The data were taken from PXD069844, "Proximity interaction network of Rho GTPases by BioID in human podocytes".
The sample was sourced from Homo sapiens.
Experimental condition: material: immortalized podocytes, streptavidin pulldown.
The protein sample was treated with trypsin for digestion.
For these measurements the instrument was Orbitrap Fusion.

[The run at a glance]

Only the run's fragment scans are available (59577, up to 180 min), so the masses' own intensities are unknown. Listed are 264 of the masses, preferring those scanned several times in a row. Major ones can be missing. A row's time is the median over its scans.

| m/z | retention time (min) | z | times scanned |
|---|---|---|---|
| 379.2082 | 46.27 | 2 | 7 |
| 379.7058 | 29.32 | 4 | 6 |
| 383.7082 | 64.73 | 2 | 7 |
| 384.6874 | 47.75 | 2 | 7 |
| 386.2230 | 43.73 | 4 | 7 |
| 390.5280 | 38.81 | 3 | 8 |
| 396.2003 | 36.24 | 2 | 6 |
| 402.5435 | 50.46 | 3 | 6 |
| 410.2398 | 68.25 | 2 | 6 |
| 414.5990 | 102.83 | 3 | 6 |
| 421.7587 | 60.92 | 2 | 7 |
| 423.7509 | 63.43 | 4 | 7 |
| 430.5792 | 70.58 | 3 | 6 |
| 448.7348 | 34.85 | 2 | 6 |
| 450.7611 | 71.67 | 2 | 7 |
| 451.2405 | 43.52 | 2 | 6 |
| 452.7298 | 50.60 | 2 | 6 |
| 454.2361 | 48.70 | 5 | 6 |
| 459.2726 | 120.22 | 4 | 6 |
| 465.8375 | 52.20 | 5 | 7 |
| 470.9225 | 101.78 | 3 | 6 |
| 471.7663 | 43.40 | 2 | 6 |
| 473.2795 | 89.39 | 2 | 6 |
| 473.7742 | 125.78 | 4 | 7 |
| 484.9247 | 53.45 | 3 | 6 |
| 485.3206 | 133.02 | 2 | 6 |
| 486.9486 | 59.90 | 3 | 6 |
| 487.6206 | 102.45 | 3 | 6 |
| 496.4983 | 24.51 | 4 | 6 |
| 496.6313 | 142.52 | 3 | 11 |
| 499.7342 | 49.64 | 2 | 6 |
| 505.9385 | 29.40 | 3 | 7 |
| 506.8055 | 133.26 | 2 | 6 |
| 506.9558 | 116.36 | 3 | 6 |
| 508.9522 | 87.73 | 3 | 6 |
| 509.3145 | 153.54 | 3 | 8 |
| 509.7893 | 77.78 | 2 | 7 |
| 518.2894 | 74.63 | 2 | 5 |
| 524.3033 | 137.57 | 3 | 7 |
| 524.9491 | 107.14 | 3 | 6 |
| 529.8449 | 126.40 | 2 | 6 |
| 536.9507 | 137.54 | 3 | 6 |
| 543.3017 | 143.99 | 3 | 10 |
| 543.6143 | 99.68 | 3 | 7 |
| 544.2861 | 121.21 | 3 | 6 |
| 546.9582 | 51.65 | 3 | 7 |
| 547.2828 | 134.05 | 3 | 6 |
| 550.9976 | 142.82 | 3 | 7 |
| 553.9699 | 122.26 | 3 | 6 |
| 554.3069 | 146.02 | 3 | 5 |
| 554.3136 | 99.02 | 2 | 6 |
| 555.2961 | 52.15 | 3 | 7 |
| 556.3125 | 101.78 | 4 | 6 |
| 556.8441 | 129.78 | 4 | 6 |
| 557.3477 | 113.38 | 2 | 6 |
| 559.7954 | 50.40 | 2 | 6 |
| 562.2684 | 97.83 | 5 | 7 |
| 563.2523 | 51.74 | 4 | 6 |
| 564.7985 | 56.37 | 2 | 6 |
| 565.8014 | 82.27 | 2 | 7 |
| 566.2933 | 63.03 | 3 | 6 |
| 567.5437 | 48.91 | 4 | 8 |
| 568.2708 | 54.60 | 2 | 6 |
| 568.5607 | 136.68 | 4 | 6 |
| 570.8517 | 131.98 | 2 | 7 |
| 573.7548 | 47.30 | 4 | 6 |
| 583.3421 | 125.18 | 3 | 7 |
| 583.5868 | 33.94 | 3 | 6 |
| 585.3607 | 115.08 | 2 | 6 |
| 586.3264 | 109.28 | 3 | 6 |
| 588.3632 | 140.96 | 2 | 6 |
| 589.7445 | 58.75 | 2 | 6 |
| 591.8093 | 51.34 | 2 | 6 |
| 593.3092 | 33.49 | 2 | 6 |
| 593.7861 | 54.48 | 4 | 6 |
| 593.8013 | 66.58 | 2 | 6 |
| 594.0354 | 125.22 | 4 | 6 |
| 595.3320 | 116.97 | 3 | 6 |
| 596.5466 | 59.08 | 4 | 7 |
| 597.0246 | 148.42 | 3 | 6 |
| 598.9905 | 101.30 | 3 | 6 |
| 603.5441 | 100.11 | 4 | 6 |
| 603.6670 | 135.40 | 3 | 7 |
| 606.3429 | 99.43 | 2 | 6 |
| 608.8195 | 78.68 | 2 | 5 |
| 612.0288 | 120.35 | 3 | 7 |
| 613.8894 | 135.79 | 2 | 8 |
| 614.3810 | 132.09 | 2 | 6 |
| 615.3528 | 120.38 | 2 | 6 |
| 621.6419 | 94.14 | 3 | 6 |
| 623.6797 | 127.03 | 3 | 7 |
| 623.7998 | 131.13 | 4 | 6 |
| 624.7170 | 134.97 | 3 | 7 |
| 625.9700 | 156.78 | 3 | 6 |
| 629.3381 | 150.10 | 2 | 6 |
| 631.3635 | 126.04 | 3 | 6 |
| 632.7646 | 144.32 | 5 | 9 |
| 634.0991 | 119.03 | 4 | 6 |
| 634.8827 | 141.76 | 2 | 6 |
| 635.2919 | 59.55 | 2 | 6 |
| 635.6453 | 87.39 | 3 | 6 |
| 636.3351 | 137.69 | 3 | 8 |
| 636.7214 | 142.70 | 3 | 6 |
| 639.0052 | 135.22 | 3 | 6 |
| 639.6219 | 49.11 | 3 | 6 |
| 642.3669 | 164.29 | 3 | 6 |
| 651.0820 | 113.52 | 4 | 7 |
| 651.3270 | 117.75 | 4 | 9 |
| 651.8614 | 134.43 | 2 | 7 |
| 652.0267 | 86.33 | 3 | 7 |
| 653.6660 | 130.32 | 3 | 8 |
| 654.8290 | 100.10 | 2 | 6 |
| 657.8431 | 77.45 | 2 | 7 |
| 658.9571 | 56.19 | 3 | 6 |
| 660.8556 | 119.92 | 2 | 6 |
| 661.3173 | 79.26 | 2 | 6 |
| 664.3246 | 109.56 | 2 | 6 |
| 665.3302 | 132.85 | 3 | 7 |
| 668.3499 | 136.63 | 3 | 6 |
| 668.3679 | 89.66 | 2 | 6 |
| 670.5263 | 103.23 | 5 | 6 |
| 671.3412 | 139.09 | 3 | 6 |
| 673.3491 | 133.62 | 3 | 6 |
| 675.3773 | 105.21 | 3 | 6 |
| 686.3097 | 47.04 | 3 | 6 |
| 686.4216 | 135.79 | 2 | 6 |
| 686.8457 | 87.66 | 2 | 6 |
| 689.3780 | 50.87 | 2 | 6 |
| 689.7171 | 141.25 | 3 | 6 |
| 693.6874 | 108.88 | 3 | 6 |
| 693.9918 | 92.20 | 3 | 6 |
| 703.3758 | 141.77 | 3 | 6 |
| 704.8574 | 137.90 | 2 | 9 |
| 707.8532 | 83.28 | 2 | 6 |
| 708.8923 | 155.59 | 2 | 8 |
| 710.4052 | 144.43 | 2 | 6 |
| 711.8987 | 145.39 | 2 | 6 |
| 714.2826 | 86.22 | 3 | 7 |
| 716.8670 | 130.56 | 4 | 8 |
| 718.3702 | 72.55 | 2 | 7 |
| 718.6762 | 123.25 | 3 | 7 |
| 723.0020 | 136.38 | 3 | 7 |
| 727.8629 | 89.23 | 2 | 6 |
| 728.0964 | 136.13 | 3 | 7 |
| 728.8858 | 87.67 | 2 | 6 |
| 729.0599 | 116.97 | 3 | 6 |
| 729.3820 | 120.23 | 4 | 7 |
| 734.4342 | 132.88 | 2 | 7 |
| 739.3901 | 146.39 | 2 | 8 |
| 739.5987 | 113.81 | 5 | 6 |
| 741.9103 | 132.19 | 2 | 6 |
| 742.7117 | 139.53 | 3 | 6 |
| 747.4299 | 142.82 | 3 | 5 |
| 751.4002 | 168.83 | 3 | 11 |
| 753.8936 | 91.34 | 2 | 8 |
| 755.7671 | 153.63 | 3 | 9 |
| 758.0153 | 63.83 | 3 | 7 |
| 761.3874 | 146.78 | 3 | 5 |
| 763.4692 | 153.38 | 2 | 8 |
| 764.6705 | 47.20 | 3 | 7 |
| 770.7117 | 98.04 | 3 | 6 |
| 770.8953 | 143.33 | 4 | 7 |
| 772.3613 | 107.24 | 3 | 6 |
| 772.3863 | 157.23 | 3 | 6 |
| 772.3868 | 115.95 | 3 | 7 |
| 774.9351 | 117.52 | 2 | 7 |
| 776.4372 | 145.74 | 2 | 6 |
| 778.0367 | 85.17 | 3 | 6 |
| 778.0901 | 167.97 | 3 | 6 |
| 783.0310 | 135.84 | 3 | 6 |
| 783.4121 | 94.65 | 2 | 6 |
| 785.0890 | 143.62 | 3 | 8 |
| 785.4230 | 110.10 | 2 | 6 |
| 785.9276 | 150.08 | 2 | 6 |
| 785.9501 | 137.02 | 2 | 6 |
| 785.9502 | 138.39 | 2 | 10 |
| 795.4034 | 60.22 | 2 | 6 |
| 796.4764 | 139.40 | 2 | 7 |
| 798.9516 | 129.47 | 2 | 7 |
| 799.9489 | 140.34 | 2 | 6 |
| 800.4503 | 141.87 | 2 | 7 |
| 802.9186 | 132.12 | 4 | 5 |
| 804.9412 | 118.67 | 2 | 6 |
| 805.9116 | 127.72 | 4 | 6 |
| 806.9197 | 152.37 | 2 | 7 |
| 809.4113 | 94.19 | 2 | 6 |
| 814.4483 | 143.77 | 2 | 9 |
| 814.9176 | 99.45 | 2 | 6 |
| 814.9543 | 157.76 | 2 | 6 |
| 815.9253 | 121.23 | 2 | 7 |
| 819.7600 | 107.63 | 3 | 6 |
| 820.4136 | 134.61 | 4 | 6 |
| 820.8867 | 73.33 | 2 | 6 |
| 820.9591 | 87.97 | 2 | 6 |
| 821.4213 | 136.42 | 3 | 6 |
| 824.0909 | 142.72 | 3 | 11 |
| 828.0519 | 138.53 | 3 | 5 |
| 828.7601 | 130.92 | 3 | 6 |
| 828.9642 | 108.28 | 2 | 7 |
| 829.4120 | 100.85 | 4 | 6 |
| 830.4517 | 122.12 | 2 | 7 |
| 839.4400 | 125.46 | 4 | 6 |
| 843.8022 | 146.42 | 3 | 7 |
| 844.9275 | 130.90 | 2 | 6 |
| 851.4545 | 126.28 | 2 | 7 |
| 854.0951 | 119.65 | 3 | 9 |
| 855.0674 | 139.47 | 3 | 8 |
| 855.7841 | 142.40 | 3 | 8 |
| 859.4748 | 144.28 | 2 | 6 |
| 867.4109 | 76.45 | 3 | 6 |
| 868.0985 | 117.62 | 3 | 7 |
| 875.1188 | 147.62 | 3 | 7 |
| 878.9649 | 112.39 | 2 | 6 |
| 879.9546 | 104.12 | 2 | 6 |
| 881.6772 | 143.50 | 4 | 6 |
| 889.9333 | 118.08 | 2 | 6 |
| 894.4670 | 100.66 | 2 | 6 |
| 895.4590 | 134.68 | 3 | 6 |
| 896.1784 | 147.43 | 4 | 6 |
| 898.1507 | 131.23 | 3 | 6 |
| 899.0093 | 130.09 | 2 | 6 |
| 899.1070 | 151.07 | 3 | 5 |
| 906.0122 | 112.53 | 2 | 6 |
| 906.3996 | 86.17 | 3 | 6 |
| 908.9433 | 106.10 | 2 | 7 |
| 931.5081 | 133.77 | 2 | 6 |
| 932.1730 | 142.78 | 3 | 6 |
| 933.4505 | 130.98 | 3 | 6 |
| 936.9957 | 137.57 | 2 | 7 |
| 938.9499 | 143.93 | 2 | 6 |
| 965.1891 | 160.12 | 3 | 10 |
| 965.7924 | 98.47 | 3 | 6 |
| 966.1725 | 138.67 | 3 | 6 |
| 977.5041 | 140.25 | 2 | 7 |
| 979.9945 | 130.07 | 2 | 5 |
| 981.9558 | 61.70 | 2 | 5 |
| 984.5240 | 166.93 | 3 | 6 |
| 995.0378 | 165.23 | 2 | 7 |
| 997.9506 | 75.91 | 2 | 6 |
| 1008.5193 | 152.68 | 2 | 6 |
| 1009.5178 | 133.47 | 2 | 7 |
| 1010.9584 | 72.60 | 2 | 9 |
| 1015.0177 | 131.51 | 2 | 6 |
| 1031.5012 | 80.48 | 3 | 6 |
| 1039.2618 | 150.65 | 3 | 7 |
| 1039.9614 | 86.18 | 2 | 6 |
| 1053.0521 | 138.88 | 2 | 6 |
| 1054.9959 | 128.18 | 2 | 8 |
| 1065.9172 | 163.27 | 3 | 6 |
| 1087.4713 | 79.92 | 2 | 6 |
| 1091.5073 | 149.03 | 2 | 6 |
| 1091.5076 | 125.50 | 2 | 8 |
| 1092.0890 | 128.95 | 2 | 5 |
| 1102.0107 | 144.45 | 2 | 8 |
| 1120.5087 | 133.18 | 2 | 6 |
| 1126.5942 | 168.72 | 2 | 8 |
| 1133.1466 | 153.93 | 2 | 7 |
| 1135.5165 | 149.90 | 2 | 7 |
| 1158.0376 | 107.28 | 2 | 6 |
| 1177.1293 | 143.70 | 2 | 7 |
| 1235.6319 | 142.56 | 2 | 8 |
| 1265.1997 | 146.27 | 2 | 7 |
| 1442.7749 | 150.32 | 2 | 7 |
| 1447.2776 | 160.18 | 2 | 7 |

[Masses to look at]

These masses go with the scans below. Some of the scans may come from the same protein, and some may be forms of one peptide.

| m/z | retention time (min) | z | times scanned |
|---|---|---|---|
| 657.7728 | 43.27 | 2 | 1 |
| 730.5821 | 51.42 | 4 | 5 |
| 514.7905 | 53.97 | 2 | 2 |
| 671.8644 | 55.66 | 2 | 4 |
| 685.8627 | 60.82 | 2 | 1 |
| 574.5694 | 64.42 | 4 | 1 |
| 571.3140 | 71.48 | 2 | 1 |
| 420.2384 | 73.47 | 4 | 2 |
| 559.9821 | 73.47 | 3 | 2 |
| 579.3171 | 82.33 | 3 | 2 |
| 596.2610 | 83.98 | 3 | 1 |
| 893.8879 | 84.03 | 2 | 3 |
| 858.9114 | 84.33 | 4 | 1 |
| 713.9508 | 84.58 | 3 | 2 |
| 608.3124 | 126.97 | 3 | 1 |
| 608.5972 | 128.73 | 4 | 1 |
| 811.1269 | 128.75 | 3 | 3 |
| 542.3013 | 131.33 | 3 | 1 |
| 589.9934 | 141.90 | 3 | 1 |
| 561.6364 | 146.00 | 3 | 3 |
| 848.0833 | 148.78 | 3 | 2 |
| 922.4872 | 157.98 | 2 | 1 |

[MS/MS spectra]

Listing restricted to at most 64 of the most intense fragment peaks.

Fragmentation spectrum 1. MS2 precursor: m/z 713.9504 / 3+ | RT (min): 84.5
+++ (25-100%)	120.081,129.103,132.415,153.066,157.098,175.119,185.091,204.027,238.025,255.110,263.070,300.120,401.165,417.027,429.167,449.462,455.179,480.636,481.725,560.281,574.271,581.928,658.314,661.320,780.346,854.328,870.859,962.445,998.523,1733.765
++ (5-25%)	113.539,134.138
Peak assignments: nothing assigned
Possible peptides: unassigned

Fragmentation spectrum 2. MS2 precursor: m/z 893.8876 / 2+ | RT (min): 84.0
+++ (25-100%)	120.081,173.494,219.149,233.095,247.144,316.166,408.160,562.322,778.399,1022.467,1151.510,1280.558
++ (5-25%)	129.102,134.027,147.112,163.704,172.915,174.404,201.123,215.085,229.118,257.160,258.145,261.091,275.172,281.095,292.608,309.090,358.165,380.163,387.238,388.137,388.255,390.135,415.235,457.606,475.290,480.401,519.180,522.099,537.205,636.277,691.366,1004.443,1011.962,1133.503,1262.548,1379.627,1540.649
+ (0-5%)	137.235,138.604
Peak assignments:
imm F	120.08
y1-H2O	129.10
y1	147.11
int(SL)	201.12
a2	219.15
int(VE)	229.12
int(C[Carboxymethyl]V-CO)	233.10
b2	247.14
y2-H2O	257.16
y2-NH3	258.15
int(C[Carboxymethyl]V)	261.09
y2	275.17
int(FC[Carboxymethyl]-CO)	281.10
int(FC[Carboxymethyl])	309.09
int(VEE)	358.17
a3	380.16
int(EEE)	388.14
y3	388.26
int(C[Carboxymethyl]VE)	390.14
b3	408.16
y4	475.29
int(C[Carboxymethyl]VEE)	519.18
int(FC[Carboxymethyl]VE)	537.21
y5	562.32
b5	636.28
y6	691.37
y7	778.40
y9-H2O	1004.44
y9	1022.47
y10-H2O	1133.50
y10	1151.51
y11-H2O	1262.55
y11	1280.56
y12	1379.63
y13	1540.65
Possible peptides:
1) VFC[Carboxymethyl]VEEEDSESSLQK	firm, 99%
From: Ribosomal RNA processing protein 1 homolog B (RRP1B, Q14684)

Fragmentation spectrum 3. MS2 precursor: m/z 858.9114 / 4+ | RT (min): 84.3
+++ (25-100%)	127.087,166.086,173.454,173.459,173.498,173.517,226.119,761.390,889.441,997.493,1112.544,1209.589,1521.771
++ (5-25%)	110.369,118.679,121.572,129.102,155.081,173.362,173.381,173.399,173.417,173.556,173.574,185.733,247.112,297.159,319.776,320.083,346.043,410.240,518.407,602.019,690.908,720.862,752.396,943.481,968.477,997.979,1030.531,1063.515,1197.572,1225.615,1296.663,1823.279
Peak assignments:
y1-H2O	129.10
b2	247.11
int(PQA)	297.16
y15-H2O 2+	752.40
y15 2+	761.39
y18 2+	889.44
y9	968.48
y20 2+	997.49
y11	1112.54
b11	1197.57
y12	1225.62
y13	1296.66
y15	1521.77
Possible peptides:
1) VM[Oxidation]SNLVEHN[Deamidated]GVLESEAGQPQALGSSGTC[Carboxymethyl]SSLKK	fair, 75%
2) VM[Oxidation]SN[Deamidated]LVEHNGVLESEAGQPQALGSSGTC[Carboxymethyl]SSLKK	speculative, 15%
From: Ribosomal RNA processing protein 1 homolog B (RRP1B, Q14684)

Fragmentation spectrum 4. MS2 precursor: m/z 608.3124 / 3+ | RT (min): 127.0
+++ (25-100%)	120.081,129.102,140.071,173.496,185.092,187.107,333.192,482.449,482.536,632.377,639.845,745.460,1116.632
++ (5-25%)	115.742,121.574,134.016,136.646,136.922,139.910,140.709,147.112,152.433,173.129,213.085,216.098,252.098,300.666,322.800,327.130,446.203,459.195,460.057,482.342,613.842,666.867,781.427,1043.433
Peak assignments:
imm F	120.08
y1-H2O	129.10
y1	147.11
b2-H2O	213.09
int(TGG)	216.10
b4-H2O	327.13
y2	333.19
y9-H2O 2+	613.84
y4	632.38
y5	745.46
y8	1116.63
Possible peptides:
1) ETGGFSQEELLK[Carboxymethyl]IWK	tentative, 40%
From: Ribosomal RNA processing protein 1 homolog B (RRP1B, Q14684), if the peptide is right

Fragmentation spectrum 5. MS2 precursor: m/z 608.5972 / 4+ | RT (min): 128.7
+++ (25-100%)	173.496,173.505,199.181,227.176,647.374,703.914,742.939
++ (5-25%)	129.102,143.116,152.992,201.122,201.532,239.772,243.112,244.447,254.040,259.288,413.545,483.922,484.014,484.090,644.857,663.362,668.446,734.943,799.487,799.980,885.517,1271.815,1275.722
Peak assignments:
a2	199.18
b2	227.18
y12 2+	647.37
y13 2+	703.91
y8	885.52
y12-H2O	1275.72
Possible peptides:
1) LLEVNQQSLLGLTHGEAVQLLR	tentative, 60%
From: Protein scribble homolog (SCRIB, Q14160), if the peptide is right

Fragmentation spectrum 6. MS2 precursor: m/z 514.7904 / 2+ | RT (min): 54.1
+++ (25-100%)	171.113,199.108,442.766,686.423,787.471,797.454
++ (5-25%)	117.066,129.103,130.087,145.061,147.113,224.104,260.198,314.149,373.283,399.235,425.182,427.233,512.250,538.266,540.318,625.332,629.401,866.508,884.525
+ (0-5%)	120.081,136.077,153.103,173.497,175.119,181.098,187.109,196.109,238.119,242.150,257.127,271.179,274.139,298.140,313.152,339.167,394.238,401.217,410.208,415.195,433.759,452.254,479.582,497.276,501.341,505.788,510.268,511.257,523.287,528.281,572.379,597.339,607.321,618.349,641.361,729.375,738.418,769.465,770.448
Peak assignments:
a2	117.07
y1-H2O	129.10
y1-NH3	130.09
b2	145.06
y1	147.11
int(PT-CO)	171.11
int(PT-H2O)	181.10
int(PT)	199.11
b3-H2O	224.10
int(QL)	242.15
int(GAQ)	257.13
y2	260.20
int(PTGG)	313.15
int(GGAQ)	314.15
y3	373.28
y8 2+	394.24
y9-H2O 2+	433.76
y9 2+	442.77
y4	501.34
parent-H2O 2+	505.79
int(PTGGAQ)	512.25
y5	572.38
y6	629.40
y7	686.42
y8-H2O	769.47
y8-NH3	770.45
y8	787.47
y9-H2O	866.51
y9	884.53
Possible peptides:
1) GSPTGGAQLLK	firm, 99%
From: Ribosomal RNA processing protein 1 homolog B (RRP1B, Q14684)

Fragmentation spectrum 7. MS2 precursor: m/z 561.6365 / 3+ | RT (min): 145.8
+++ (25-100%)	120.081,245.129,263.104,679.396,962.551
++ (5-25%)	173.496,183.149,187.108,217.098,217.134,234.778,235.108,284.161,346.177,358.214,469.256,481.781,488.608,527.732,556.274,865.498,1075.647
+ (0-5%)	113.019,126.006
Peak assignments:
imm F	120.08
int(PF-CO)	217.13
a2	235.11
int(PF)	245.13
b2	263.10
int(PK[Carboxymethyl])	284.16
int(TPF)	346.18
int(PFL)	358.21
y3	469.26
y7 2+	481.78
y5	679.40
y6	865.50
y7	962.55
Possible peptides:
1) FDTPFLPK[Carboxymethyl]PLFFR	fair, 75%
From: Ribosomal RNA processing protein 1 homolog B (RRP1B, Q14684), if the peptide is right

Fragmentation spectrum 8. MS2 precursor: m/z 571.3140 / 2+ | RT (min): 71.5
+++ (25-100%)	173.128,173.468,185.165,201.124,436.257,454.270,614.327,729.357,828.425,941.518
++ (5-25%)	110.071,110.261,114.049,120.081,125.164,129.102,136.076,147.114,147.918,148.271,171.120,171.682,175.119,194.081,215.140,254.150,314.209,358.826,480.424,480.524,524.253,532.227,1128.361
Peak assignments:
a2	173.13
y1	175.12
b2	201.12
b3	314.21
y6	614.33
y7	729.36
y8	828.43
y9	941.52
Possible peptides:
1) SILVS[Formyl]PTGPSR	good, 90%
From: Ribosomal RNA processing protein 1 homolog B (RRP1B, Q14684)

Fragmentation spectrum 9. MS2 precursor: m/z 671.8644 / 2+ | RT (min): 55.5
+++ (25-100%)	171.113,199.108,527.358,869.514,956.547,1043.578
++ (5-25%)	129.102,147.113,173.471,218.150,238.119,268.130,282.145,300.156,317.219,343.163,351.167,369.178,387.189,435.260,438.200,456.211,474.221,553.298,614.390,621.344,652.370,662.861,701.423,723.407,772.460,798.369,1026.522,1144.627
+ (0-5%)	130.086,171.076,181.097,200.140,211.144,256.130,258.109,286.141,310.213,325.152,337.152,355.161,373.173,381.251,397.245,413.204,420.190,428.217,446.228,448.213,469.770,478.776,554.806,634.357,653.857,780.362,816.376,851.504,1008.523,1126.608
Peak assignments:
y1-H2O	129.10
y1-NH3	130.09
y1	147.11
a2	171.11
b2-H2O	181.10
b2	199.11
y2-H2O	200.14
int(PL)	211.14
y2	218.15
int(SPA-H2O)	238.12
int(SPA)	256.13
int(PTS-H2O)	268.13
b3-H2O	282.15
int(PTS)	286.14
b3	300.16
int(PLV)	310.21
y3	317.22
int(SSPA)	343.16
b4-H2O	369.18
int(PTSS)	373.17
int(PLVA)	381.25
b4	387.19
int(SPLV)	397.25
y9 2+	435.26
a5	446.23
b5-H2O	456.21
y10-H2O 2+	469.77
b5	474.22
y10 2+	478.78
y5	527.36
int(PASSPL)	553.30
y6	614.39
y13 2+	621.34
parent-H2O 2+	662.86
y7	701.42
y8	772.46
b9-H2O	798.37
b9	816.38
y9-H2O	851.50
y9	869.51
y10	956.55
b11	1026.52
y11	1043.58
y12-H2O	1126.61
y12	1144.63
Possible peptides:
1) TPTSSPASSPLVAK	firm, 99%
From: Ribosomal RNA processing protein 1 homolog B (RRP1B, Q14684)

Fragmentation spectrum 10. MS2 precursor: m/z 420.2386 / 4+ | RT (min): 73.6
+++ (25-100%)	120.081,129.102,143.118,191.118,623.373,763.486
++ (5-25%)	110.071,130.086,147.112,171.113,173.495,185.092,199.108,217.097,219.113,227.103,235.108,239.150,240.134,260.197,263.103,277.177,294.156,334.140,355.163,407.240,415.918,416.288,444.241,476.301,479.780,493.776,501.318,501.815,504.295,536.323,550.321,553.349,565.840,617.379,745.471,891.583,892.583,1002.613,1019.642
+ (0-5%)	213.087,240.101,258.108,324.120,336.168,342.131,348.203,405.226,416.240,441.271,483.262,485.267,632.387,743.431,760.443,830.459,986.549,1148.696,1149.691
Peak assignments:
imm H	110.07
imm F	120.08
y1-H2O	129.10
y1-NH3	130.09
a2	143.12
y1	147.11
b2	171.11
int(DP-CO)	185.09
int(AF-CO)	191.12
int(PE-CO)	199.11
int(DP)	213.09
int(AF)	219.11
int(PE)	227.10
int(FD-CO)	235.11
int(EQ-H2O)	240.10
int(EQ)	258.11
y2	260.20
int(FD)	263.10
y5 2+	277.18
int(HGV)	294.16
int(DPE-H2O)	324.12
int(AFD)	334.14
int(DPE)	342.13
int(PLH)	348.20
int(PEQ)	355.16
int(PLHG)	405.23
int(LHGV)	407.24
y11 3+	415.92
y4	416.29
int(KPLH)	476.30
int(PEQK)	483.26
y9-NH3 2+	501.82
int(PLHGV)	504.30
y5-NH3	536.32
y5	553.35
y10-H2O 2+	565.84
int(PLHGVL)	617.38
y11 2+	623.37
y7	763.49
y8	891.58
y8 iso1	892.58
y9-NH3	1002.61
y9	1019.64
y10	1148.70
y10 iso1	1149.69
Possible peptides:
1) VAFDPEQKPLHGVLK	firm, 99%
From: Ribosomal RNA processing protein 1 homolog B (RRP1B, Q14684)

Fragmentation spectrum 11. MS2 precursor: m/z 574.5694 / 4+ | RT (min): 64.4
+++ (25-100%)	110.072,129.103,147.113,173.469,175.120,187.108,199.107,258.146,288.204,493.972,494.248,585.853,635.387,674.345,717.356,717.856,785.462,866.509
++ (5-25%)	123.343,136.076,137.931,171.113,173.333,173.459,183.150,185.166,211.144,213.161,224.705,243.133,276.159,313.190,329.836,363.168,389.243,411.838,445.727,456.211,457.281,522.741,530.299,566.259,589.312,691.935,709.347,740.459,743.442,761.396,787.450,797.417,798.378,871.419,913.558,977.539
Peak assignments:
a2	171.11
y1	175.12
b2	199.11
b5-H2O	456.21
y8 2+	457.28
y13 3+	493.97
y10 2+	585.85
y11 2+	635.39
y12 2+	691.94
y13 2+	740.46
y7	785.46
b9-H2O	798.38
y8	913.56
Possible peptides:
1) TPTSSPASSPLVAK[Carboxymethyl]KPLTTTPR	tentative, 40%
From: Ribosomal RNA processing protein 1 homolog B (RRP1B, Q14684), if the peptide is right

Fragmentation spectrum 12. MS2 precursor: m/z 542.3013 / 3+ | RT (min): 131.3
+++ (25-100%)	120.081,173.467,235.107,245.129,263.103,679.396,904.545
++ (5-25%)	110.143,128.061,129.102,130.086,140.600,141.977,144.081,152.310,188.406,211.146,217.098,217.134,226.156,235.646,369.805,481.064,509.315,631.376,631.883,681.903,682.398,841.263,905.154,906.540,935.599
Peak assignments:
imm F	120.08
int(LP)	211.15
int(PF-CO)	217.13
int(PK)	226.16
a2	235.11
int(PF)	245.13
b2	263.10
y8 2+	509.32
y10 2+	631.38
y5	679.40
y11 2+	681.90
y7	904.55
Possible peptides:
1) FDTPFLPKPLFFR	good, 90%
From: Ribosomal RNA processing protein 1 homolog B (RRP1B, Q14684)

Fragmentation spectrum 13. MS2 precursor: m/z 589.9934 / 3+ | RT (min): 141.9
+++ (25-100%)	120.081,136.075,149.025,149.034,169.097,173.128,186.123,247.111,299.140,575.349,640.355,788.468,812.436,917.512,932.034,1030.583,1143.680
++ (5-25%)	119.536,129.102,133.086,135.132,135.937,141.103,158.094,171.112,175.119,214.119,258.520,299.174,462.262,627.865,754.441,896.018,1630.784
Peak assignments:
imm Y	136.08
y1-NH3	158.09
y1	175.12
a2	299.14
int(GLQ)	299.17
y3	462.26
y4	575.35
y10-NH3 2+	627.87
y6	788.47
y7	917.51
y8	1030.58
y9	1143.68
Possible peptides:
1) YYGLQILENVIK[Carboxymethyl]TR	fair, 75%
From: Exportin-1 (XPO1, O14980), if the peptide is right

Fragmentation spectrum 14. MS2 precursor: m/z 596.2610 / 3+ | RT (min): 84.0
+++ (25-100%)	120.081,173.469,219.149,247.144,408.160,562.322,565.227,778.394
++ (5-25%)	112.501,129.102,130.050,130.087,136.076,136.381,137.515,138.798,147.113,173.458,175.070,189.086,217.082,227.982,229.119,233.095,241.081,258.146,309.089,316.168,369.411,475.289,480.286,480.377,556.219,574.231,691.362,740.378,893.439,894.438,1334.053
The same neutral mass as scan 2, at another charge and at about the same time. The peaks in common include scan 2's b2, b3, y1, y4, y5, y6 and y7.
Peak assignments:
imm F	120.08
y1-H2O	129.10
y1-NH3	130.09
y1	147.11
int(SS)	175.07
int(SE-CO)	189.09
int(SE)	217.08
a2	219.15
int(VE)	229.12
b2	247.14
y2-NH3	258.15
int(FC[Carboxymethyl])	309.09
b3	408.16
y4	475.29
y5	562.32
y6	691.36
y7	778.39
Possible peptides:
1) VFC[Carboxymethyl]VEEEDSESSLQK	firm, 99%
From: Ribosomal RNA processing protein 1 homolog B (RRP1B, Q14684)

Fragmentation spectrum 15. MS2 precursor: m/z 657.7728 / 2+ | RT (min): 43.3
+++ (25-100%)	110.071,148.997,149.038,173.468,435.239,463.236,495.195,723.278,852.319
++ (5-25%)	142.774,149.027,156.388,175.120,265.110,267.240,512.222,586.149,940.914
Peak assignments:
imm H	110.07
y1	175.12
a4	435.24
b4	463.24
y8 2+	495.20
y6	723.28
y7	852.32
Possible peptides:
1) [Gln->pyro-Glu]-QTIHEEGC[Carboxymethyl]NSR	good, 90%
From: Gremlin-1 (GREM1, O60565)

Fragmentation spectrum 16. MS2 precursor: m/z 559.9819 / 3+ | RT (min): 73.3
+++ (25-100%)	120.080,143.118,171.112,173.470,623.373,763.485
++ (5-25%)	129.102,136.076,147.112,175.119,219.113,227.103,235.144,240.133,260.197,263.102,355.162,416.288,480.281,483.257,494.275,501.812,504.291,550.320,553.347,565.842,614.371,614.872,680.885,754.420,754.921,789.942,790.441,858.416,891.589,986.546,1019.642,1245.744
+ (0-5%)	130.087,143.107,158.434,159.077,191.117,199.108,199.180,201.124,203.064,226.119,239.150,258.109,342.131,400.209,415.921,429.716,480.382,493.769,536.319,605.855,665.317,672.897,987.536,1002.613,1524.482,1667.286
The same neutral mass as scan 10, at another charge and at about the same time. The peaks in common include scan 10's y1, y2, y4, y5, y7, y8, y9 and y11 2+.
Peak assignments:
imm F	120.08
y1-H2O	129.10
y1-NH3	130.09
a2	143.12
y1	147.11
b2	171.11
int(AF-CO)	191.12
int(PE-CO)	199.11
int(AF)	219.11
int(PE)	227.10
int(EQ)	258.11
y2	260.20
int(FD)	263.10
int(DPE)	342.13
int(PEQ)	355.16
y4	416.29
int(PEQK)	483.26
y9-NH3 2+	501.81
y5-NH3	536.32
y5	553.35
y10-H2O 2+	565.84
y11-H2O 2+	614.37
y11-H2O 2+ iso1	614.87
y11 2+	623.37
y12 2+	680.89
y13 2+	754.42
y13 2+ iso1	754.92
y7	763.49
y14 2+	789.94
y14 2+ iso1	790.44
y8	891.59
y9-NH3	1002.61
y9	1019.64
y11	1245.74
Possible peptides:
1) VAFDPEQKPLHGVLK	firm, 99%
From: Ribosomal RNA processing protein 1 homolog B (RRP1B, Q14684)

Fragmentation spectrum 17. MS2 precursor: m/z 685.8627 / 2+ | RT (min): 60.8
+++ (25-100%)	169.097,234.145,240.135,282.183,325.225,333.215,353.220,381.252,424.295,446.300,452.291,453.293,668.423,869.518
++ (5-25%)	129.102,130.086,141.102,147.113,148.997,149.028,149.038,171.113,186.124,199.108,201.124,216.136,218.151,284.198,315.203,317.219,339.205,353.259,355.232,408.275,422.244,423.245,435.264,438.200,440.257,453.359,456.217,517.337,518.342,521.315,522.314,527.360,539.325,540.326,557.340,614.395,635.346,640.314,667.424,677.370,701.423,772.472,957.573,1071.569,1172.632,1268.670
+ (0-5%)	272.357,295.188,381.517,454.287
Peak assignments:
y1-H2O	129.10
y1-NH3	130.09
y1	147.11
a2	171.11
b2	199.11
y2-NH3	201.12
y2	218.15
y3	317.22
y9 2+	435.26
y5	527.36
y6	614.40
y13 2+	635.35
y7	701.42
y8	772.47
y9	869.52
y11	1071.57
y12	1172.63
Possible peptides:
1) TPTS[Formyl]SPASSPLVAK	tentative, 45%
2) TPTSS[Formyl]PASSPLVAK	tentative, 45%
From: Ribosomal RNA processing protein 1 homolog B (RRP1B, Q14684)

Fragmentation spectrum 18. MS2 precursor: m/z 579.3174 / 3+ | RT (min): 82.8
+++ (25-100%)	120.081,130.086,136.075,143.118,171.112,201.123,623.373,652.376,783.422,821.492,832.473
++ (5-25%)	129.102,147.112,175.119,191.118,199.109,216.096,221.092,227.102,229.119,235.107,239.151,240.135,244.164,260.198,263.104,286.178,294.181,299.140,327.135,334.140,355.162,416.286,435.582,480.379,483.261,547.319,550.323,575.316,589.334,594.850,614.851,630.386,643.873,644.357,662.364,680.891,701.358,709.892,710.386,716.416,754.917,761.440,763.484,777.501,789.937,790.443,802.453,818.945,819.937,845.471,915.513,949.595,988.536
Relative to scan 10, this peptide measures about 58.01 Da heavier. The peaks in common include that scan's b2, y1, y2, y4 and y7. Moved by the same mass, divided by the ion's charge: scan 10's y8 to 949.60, y11 2+ to 652.38.
Peak assignments:
imm F	120.08
y1-H2O	129.10
y1-NH3	130.09
a2	143.12
y1	147.11
b2	171.11
y2	260.20
int(AFD)	334.14
int(PEQ)	355.16
y4	416.29
y10-H2O 2+	594.85
y11 2+	652.38
y12 2+	709.89
y7	763.48
y13 2+	783.42
y14 2+	818.95
y8	949.60
Possible peptides:
1) VAFDPEQK[Carboxymethyl]PLHGVLK	fair, 70%
From: Ribosomal RNA processing protein 1 homolog B (RRP1B, Q14684), if the peptide is right

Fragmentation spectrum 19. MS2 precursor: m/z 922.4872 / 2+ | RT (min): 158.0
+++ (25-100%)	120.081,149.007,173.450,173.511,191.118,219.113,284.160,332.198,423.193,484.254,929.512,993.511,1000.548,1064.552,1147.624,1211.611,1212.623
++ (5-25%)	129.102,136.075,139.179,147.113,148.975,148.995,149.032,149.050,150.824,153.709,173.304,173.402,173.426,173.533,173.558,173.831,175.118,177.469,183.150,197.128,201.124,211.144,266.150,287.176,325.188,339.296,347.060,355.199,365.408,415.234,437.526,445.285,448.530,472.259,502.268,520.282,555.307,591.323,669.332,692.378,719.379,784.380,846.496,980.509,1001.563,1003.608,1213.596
Peak assignments:
imm F	120.08
y1-H2O	129.10
y1	147.11
a2	191.12
b2	219.11
int(PLN)	325.19
b3	332.20
y3	423.19
int(PLNF)	472.26
b5-H2O	502.27
b5	520.28
y5	669.33
y6-CH4SO	719.38
y8-CH4SO	929.51
y8	993.51
y9-CH4SO	1000.55
y9	1064.55
y10-CH4SO	1147.62
y10	1211.61
Possible peptides:
1) AFLSTLFAPLNFVM[Oxidation]EK	firm, 99%
From: Isoform 2 of Suppressor of tumorigenicity 7 protein (ST7, Q9NRC1-2) (or a close relative)

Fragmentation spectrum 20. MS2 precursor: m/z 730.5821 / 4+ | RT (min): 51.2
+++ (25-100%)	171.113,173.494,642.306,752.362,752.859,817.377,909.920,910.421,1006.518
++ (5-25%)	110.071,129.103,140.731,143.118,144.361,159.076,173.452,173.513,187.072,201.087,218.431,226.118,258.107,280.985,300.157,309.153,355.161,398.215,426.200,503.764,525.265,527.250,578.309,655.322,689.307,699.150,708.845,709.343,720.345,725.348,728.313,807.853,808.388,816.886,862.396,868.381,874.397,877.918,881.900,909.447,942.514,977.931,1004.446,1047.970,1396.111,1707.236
Peak assignments:
imm H	110.07
y1-H2O	129.10
a2	143.12
b2	171.11
int(PGA)	226.12
int(GAE)	258.11
b3	300.16
int(AEPG)	355.16
y3	398.22
int(PGAEA)	426.20
y9 2+	503.76
b6	525.27
int(PGAEAT)	527.25
y5-CH4SO	578.31
y5	642.31
y13 2+	708.85
y13 2+ iso1	709.34
b8	725.35
y14 2+	752.36
y14 2+ iso1	752.86
b9-H2O	808.39
y15 2+	816.89
y17-CH4SO 2+	877.92
y8	909.45
y17 2+	909.92
y17 2+ iso1	910.42
y9-CH4SO	942.51
y9	1006.52
Possible peptides:
1) VAEPGAEATSSTGEESGSEHPPAVPM[Oxidation]HNK	good, 90%
From: Ribosomal RNA processing protein 1 homolog B (RRP1B, Q14684)

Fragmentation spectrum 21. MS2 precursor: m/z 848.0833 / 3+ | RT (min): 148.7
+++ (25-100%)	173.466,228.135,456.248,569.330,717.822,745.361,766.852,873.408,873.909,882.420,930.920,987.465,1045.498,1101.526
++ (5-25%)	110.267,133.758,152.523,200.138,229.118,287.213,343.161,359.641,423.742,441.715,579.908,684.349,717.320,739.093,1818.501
Peak assignments:
int(IN-CO)	200.14
int(IN)	228.14
b2	229.12
int(DIN)	343.16
y8 2+	441.72
b4	456.25
b5	569.33
y12 2+	717.32
y12 2+ iso1	717.82
y7	745.36
y13 2+	766.85
y15 2+	873.41
y15 2+ iso1	873.91
y8	882.42
y16 2+	930.92
y17 2+	987.47
y9	1045.50
Possible peptides:
1) LDINLLDNVVNC[Carboxymethyl]LYHGEGAQQR	good, 90%
From: Exportin-1 (XPO1, O14980)

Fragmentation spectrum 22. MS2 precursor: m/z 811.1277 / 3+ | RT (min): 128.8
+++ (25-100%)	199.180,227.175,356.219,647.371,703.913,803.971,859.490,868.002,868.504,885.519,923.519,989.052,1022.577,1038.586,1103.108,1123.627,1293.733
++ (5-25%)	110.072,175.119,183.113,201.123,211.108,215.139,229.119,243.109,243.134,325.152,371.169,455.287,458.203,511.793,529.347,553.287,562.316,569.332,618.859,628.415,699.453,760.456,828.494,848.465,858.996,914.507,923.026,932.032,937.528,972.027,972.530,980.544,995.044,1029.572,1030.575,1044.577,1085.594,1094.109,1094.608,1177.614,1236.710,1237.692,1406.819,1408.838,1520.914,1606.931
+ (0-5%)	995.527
Peak assignments:
imm H	110.07
y1	175.12
int(SL-H2O)	183.11
a2	199.18
int(SL)	201.12
int(EV-H2O)	211.11
int(LT)	215.14
b2	227.18
int(EV)	229.12
int(NQ)	243.11
int(LE)	243.13
b3	356.22
int(NQQ)	371.17
b4	455.29
int(NQQS)	458.20
y9 2+	511.79
y4	529.35
y10 2+	562.32
b5	569.33
y11 2+	618.86
y5	628.42
y12 2+	647.37
y6	699.45
y13 2+	703.91
y14 2+	760.46
y15 2+	803.97
y7	828.49
y16-H2O 2+	859.00
y16-NH3 2+	859.49
y16 2+	868.00
y16 2+ iso1	868.50
y8	885.52
y17-H2O 2+	923.03
y17-NH3 2+	923.52
y17 2+	932.03
y18-NH3 2+	980.54
y18 2+	989.05
y9	1022.58
y19-H2O 2+	1029.57
y19 2+	1038.59
y20-H2O 2+	1094.11
y20-H2O 2+ iso1	1094.61
y20 2+	1103.11
y10	1123.63
y11	1236.71
y12	1293.73
y13	1406.82
y15	1606.93
Possible peptides:
1) LLEVNQQSLLGLTHGEAVQLLR	firm, 99%
From: Protein scribble homolog (SCRIB, Q14160)

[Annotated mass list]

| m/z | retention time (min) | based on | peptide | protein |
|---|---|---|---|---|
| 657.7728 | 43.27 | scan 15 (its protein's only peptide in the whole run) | [Gln->pyro-Glu]-QTIHEEGC[Carboxymethyl]NSR | GREM1 (rests on one peptide) |
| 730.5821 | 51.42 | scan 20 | VAEPGAEATSSTGEESGSEHPPAVPM[Oxidation]HNK | RRP1B |
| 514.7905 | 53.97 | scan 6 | GSPTGGAQLLK | RRP1B |
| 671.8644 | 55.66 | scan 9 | TPTSSPASSPLVAK | RRP1B |
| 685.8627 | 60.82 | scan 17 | TPTS[Formyl]SPASSPLVAK (site uncertain) | RRP1B |
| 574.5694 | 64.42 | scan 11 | TPTSSPASSPLVAK[Carboxymethyl]KPLTTTPR (only a guess) | RRP1B, if the peptide is right |
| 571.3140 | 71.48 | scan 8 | SILVS[Formyl]PTGPSR | RRP1B |
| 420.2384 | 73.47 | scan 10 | VAFDPEQKPLHGVLK | RRP1B |
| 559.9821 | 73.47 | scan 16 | VAFDPEQKPLHGVLK | RRP1B |
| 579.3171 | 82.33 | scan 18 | VAFDPEQK[Carboxymethyl]PLHGVLK (uncertain) | RRP1B, if the peptide is right |
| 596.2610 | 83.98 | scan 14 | VFC[Carboxymethyl]VEEEDSESSLQK | RRP1B |
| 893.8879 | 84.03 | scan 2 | VFC[Carboxymethyl]VEEEDSESSLQK | RRP1B |
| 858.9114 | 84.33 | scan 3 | VM[Oxidation]SNLVEHN[Deamidated]GVLESEAGQPQALGSSGTC[Carboxymethyl]SSLKK (uncertain) | RRP1B |
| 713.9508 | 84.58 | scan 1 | no label | - |
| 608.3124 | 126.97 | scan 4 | ETGGFSQEELLK[Carboxymethyl]IWK (only a guess) | RRP1B, if the peptide is right |
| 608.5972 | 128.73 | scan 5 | LLEVNQQSLLGLTHGEAVQLLR (uncertain) | SCRIB, if the peptide is right |
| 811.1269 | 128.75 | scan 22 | LLEVNQQSLLGLTHGEAVQLLR | SCRIB |
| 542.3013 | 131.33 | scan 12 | FDTPFLPKPLFFR | RRP1B |
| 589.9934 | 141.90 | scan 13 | YYGLQILENVIK[Carboxymethyl]TR (uncertain) | XPO1, if the peptide is right |
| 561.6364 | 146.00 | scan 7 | FDTPFLPK[Carboxymethyl]PLFFR (uncertain) | RRP1B, if the peptide is right |
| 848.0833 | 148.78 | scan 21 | LDINLLDNVVNC[Carboxymethyl]LYHGEGAQQR | XPO1 |
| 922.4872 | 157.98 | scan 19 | AFLSTLFAPLNFVM[Oxidation]EK | ST7 (or a close relative) |

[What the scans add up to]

- Scans 2, 3, 6, 8, 9, 10, 12, 14, 16, 17 and 20: 8 peptides of Ribosomal RNA processing protein 1 homolog B (RRP1B, Q14684). These scans cover residues 384-398, 443-471, 512-522, 601-633, 645-657 and 702-741 of its 758 residues. Scans 4, 7, 11 and 18 may belong here too.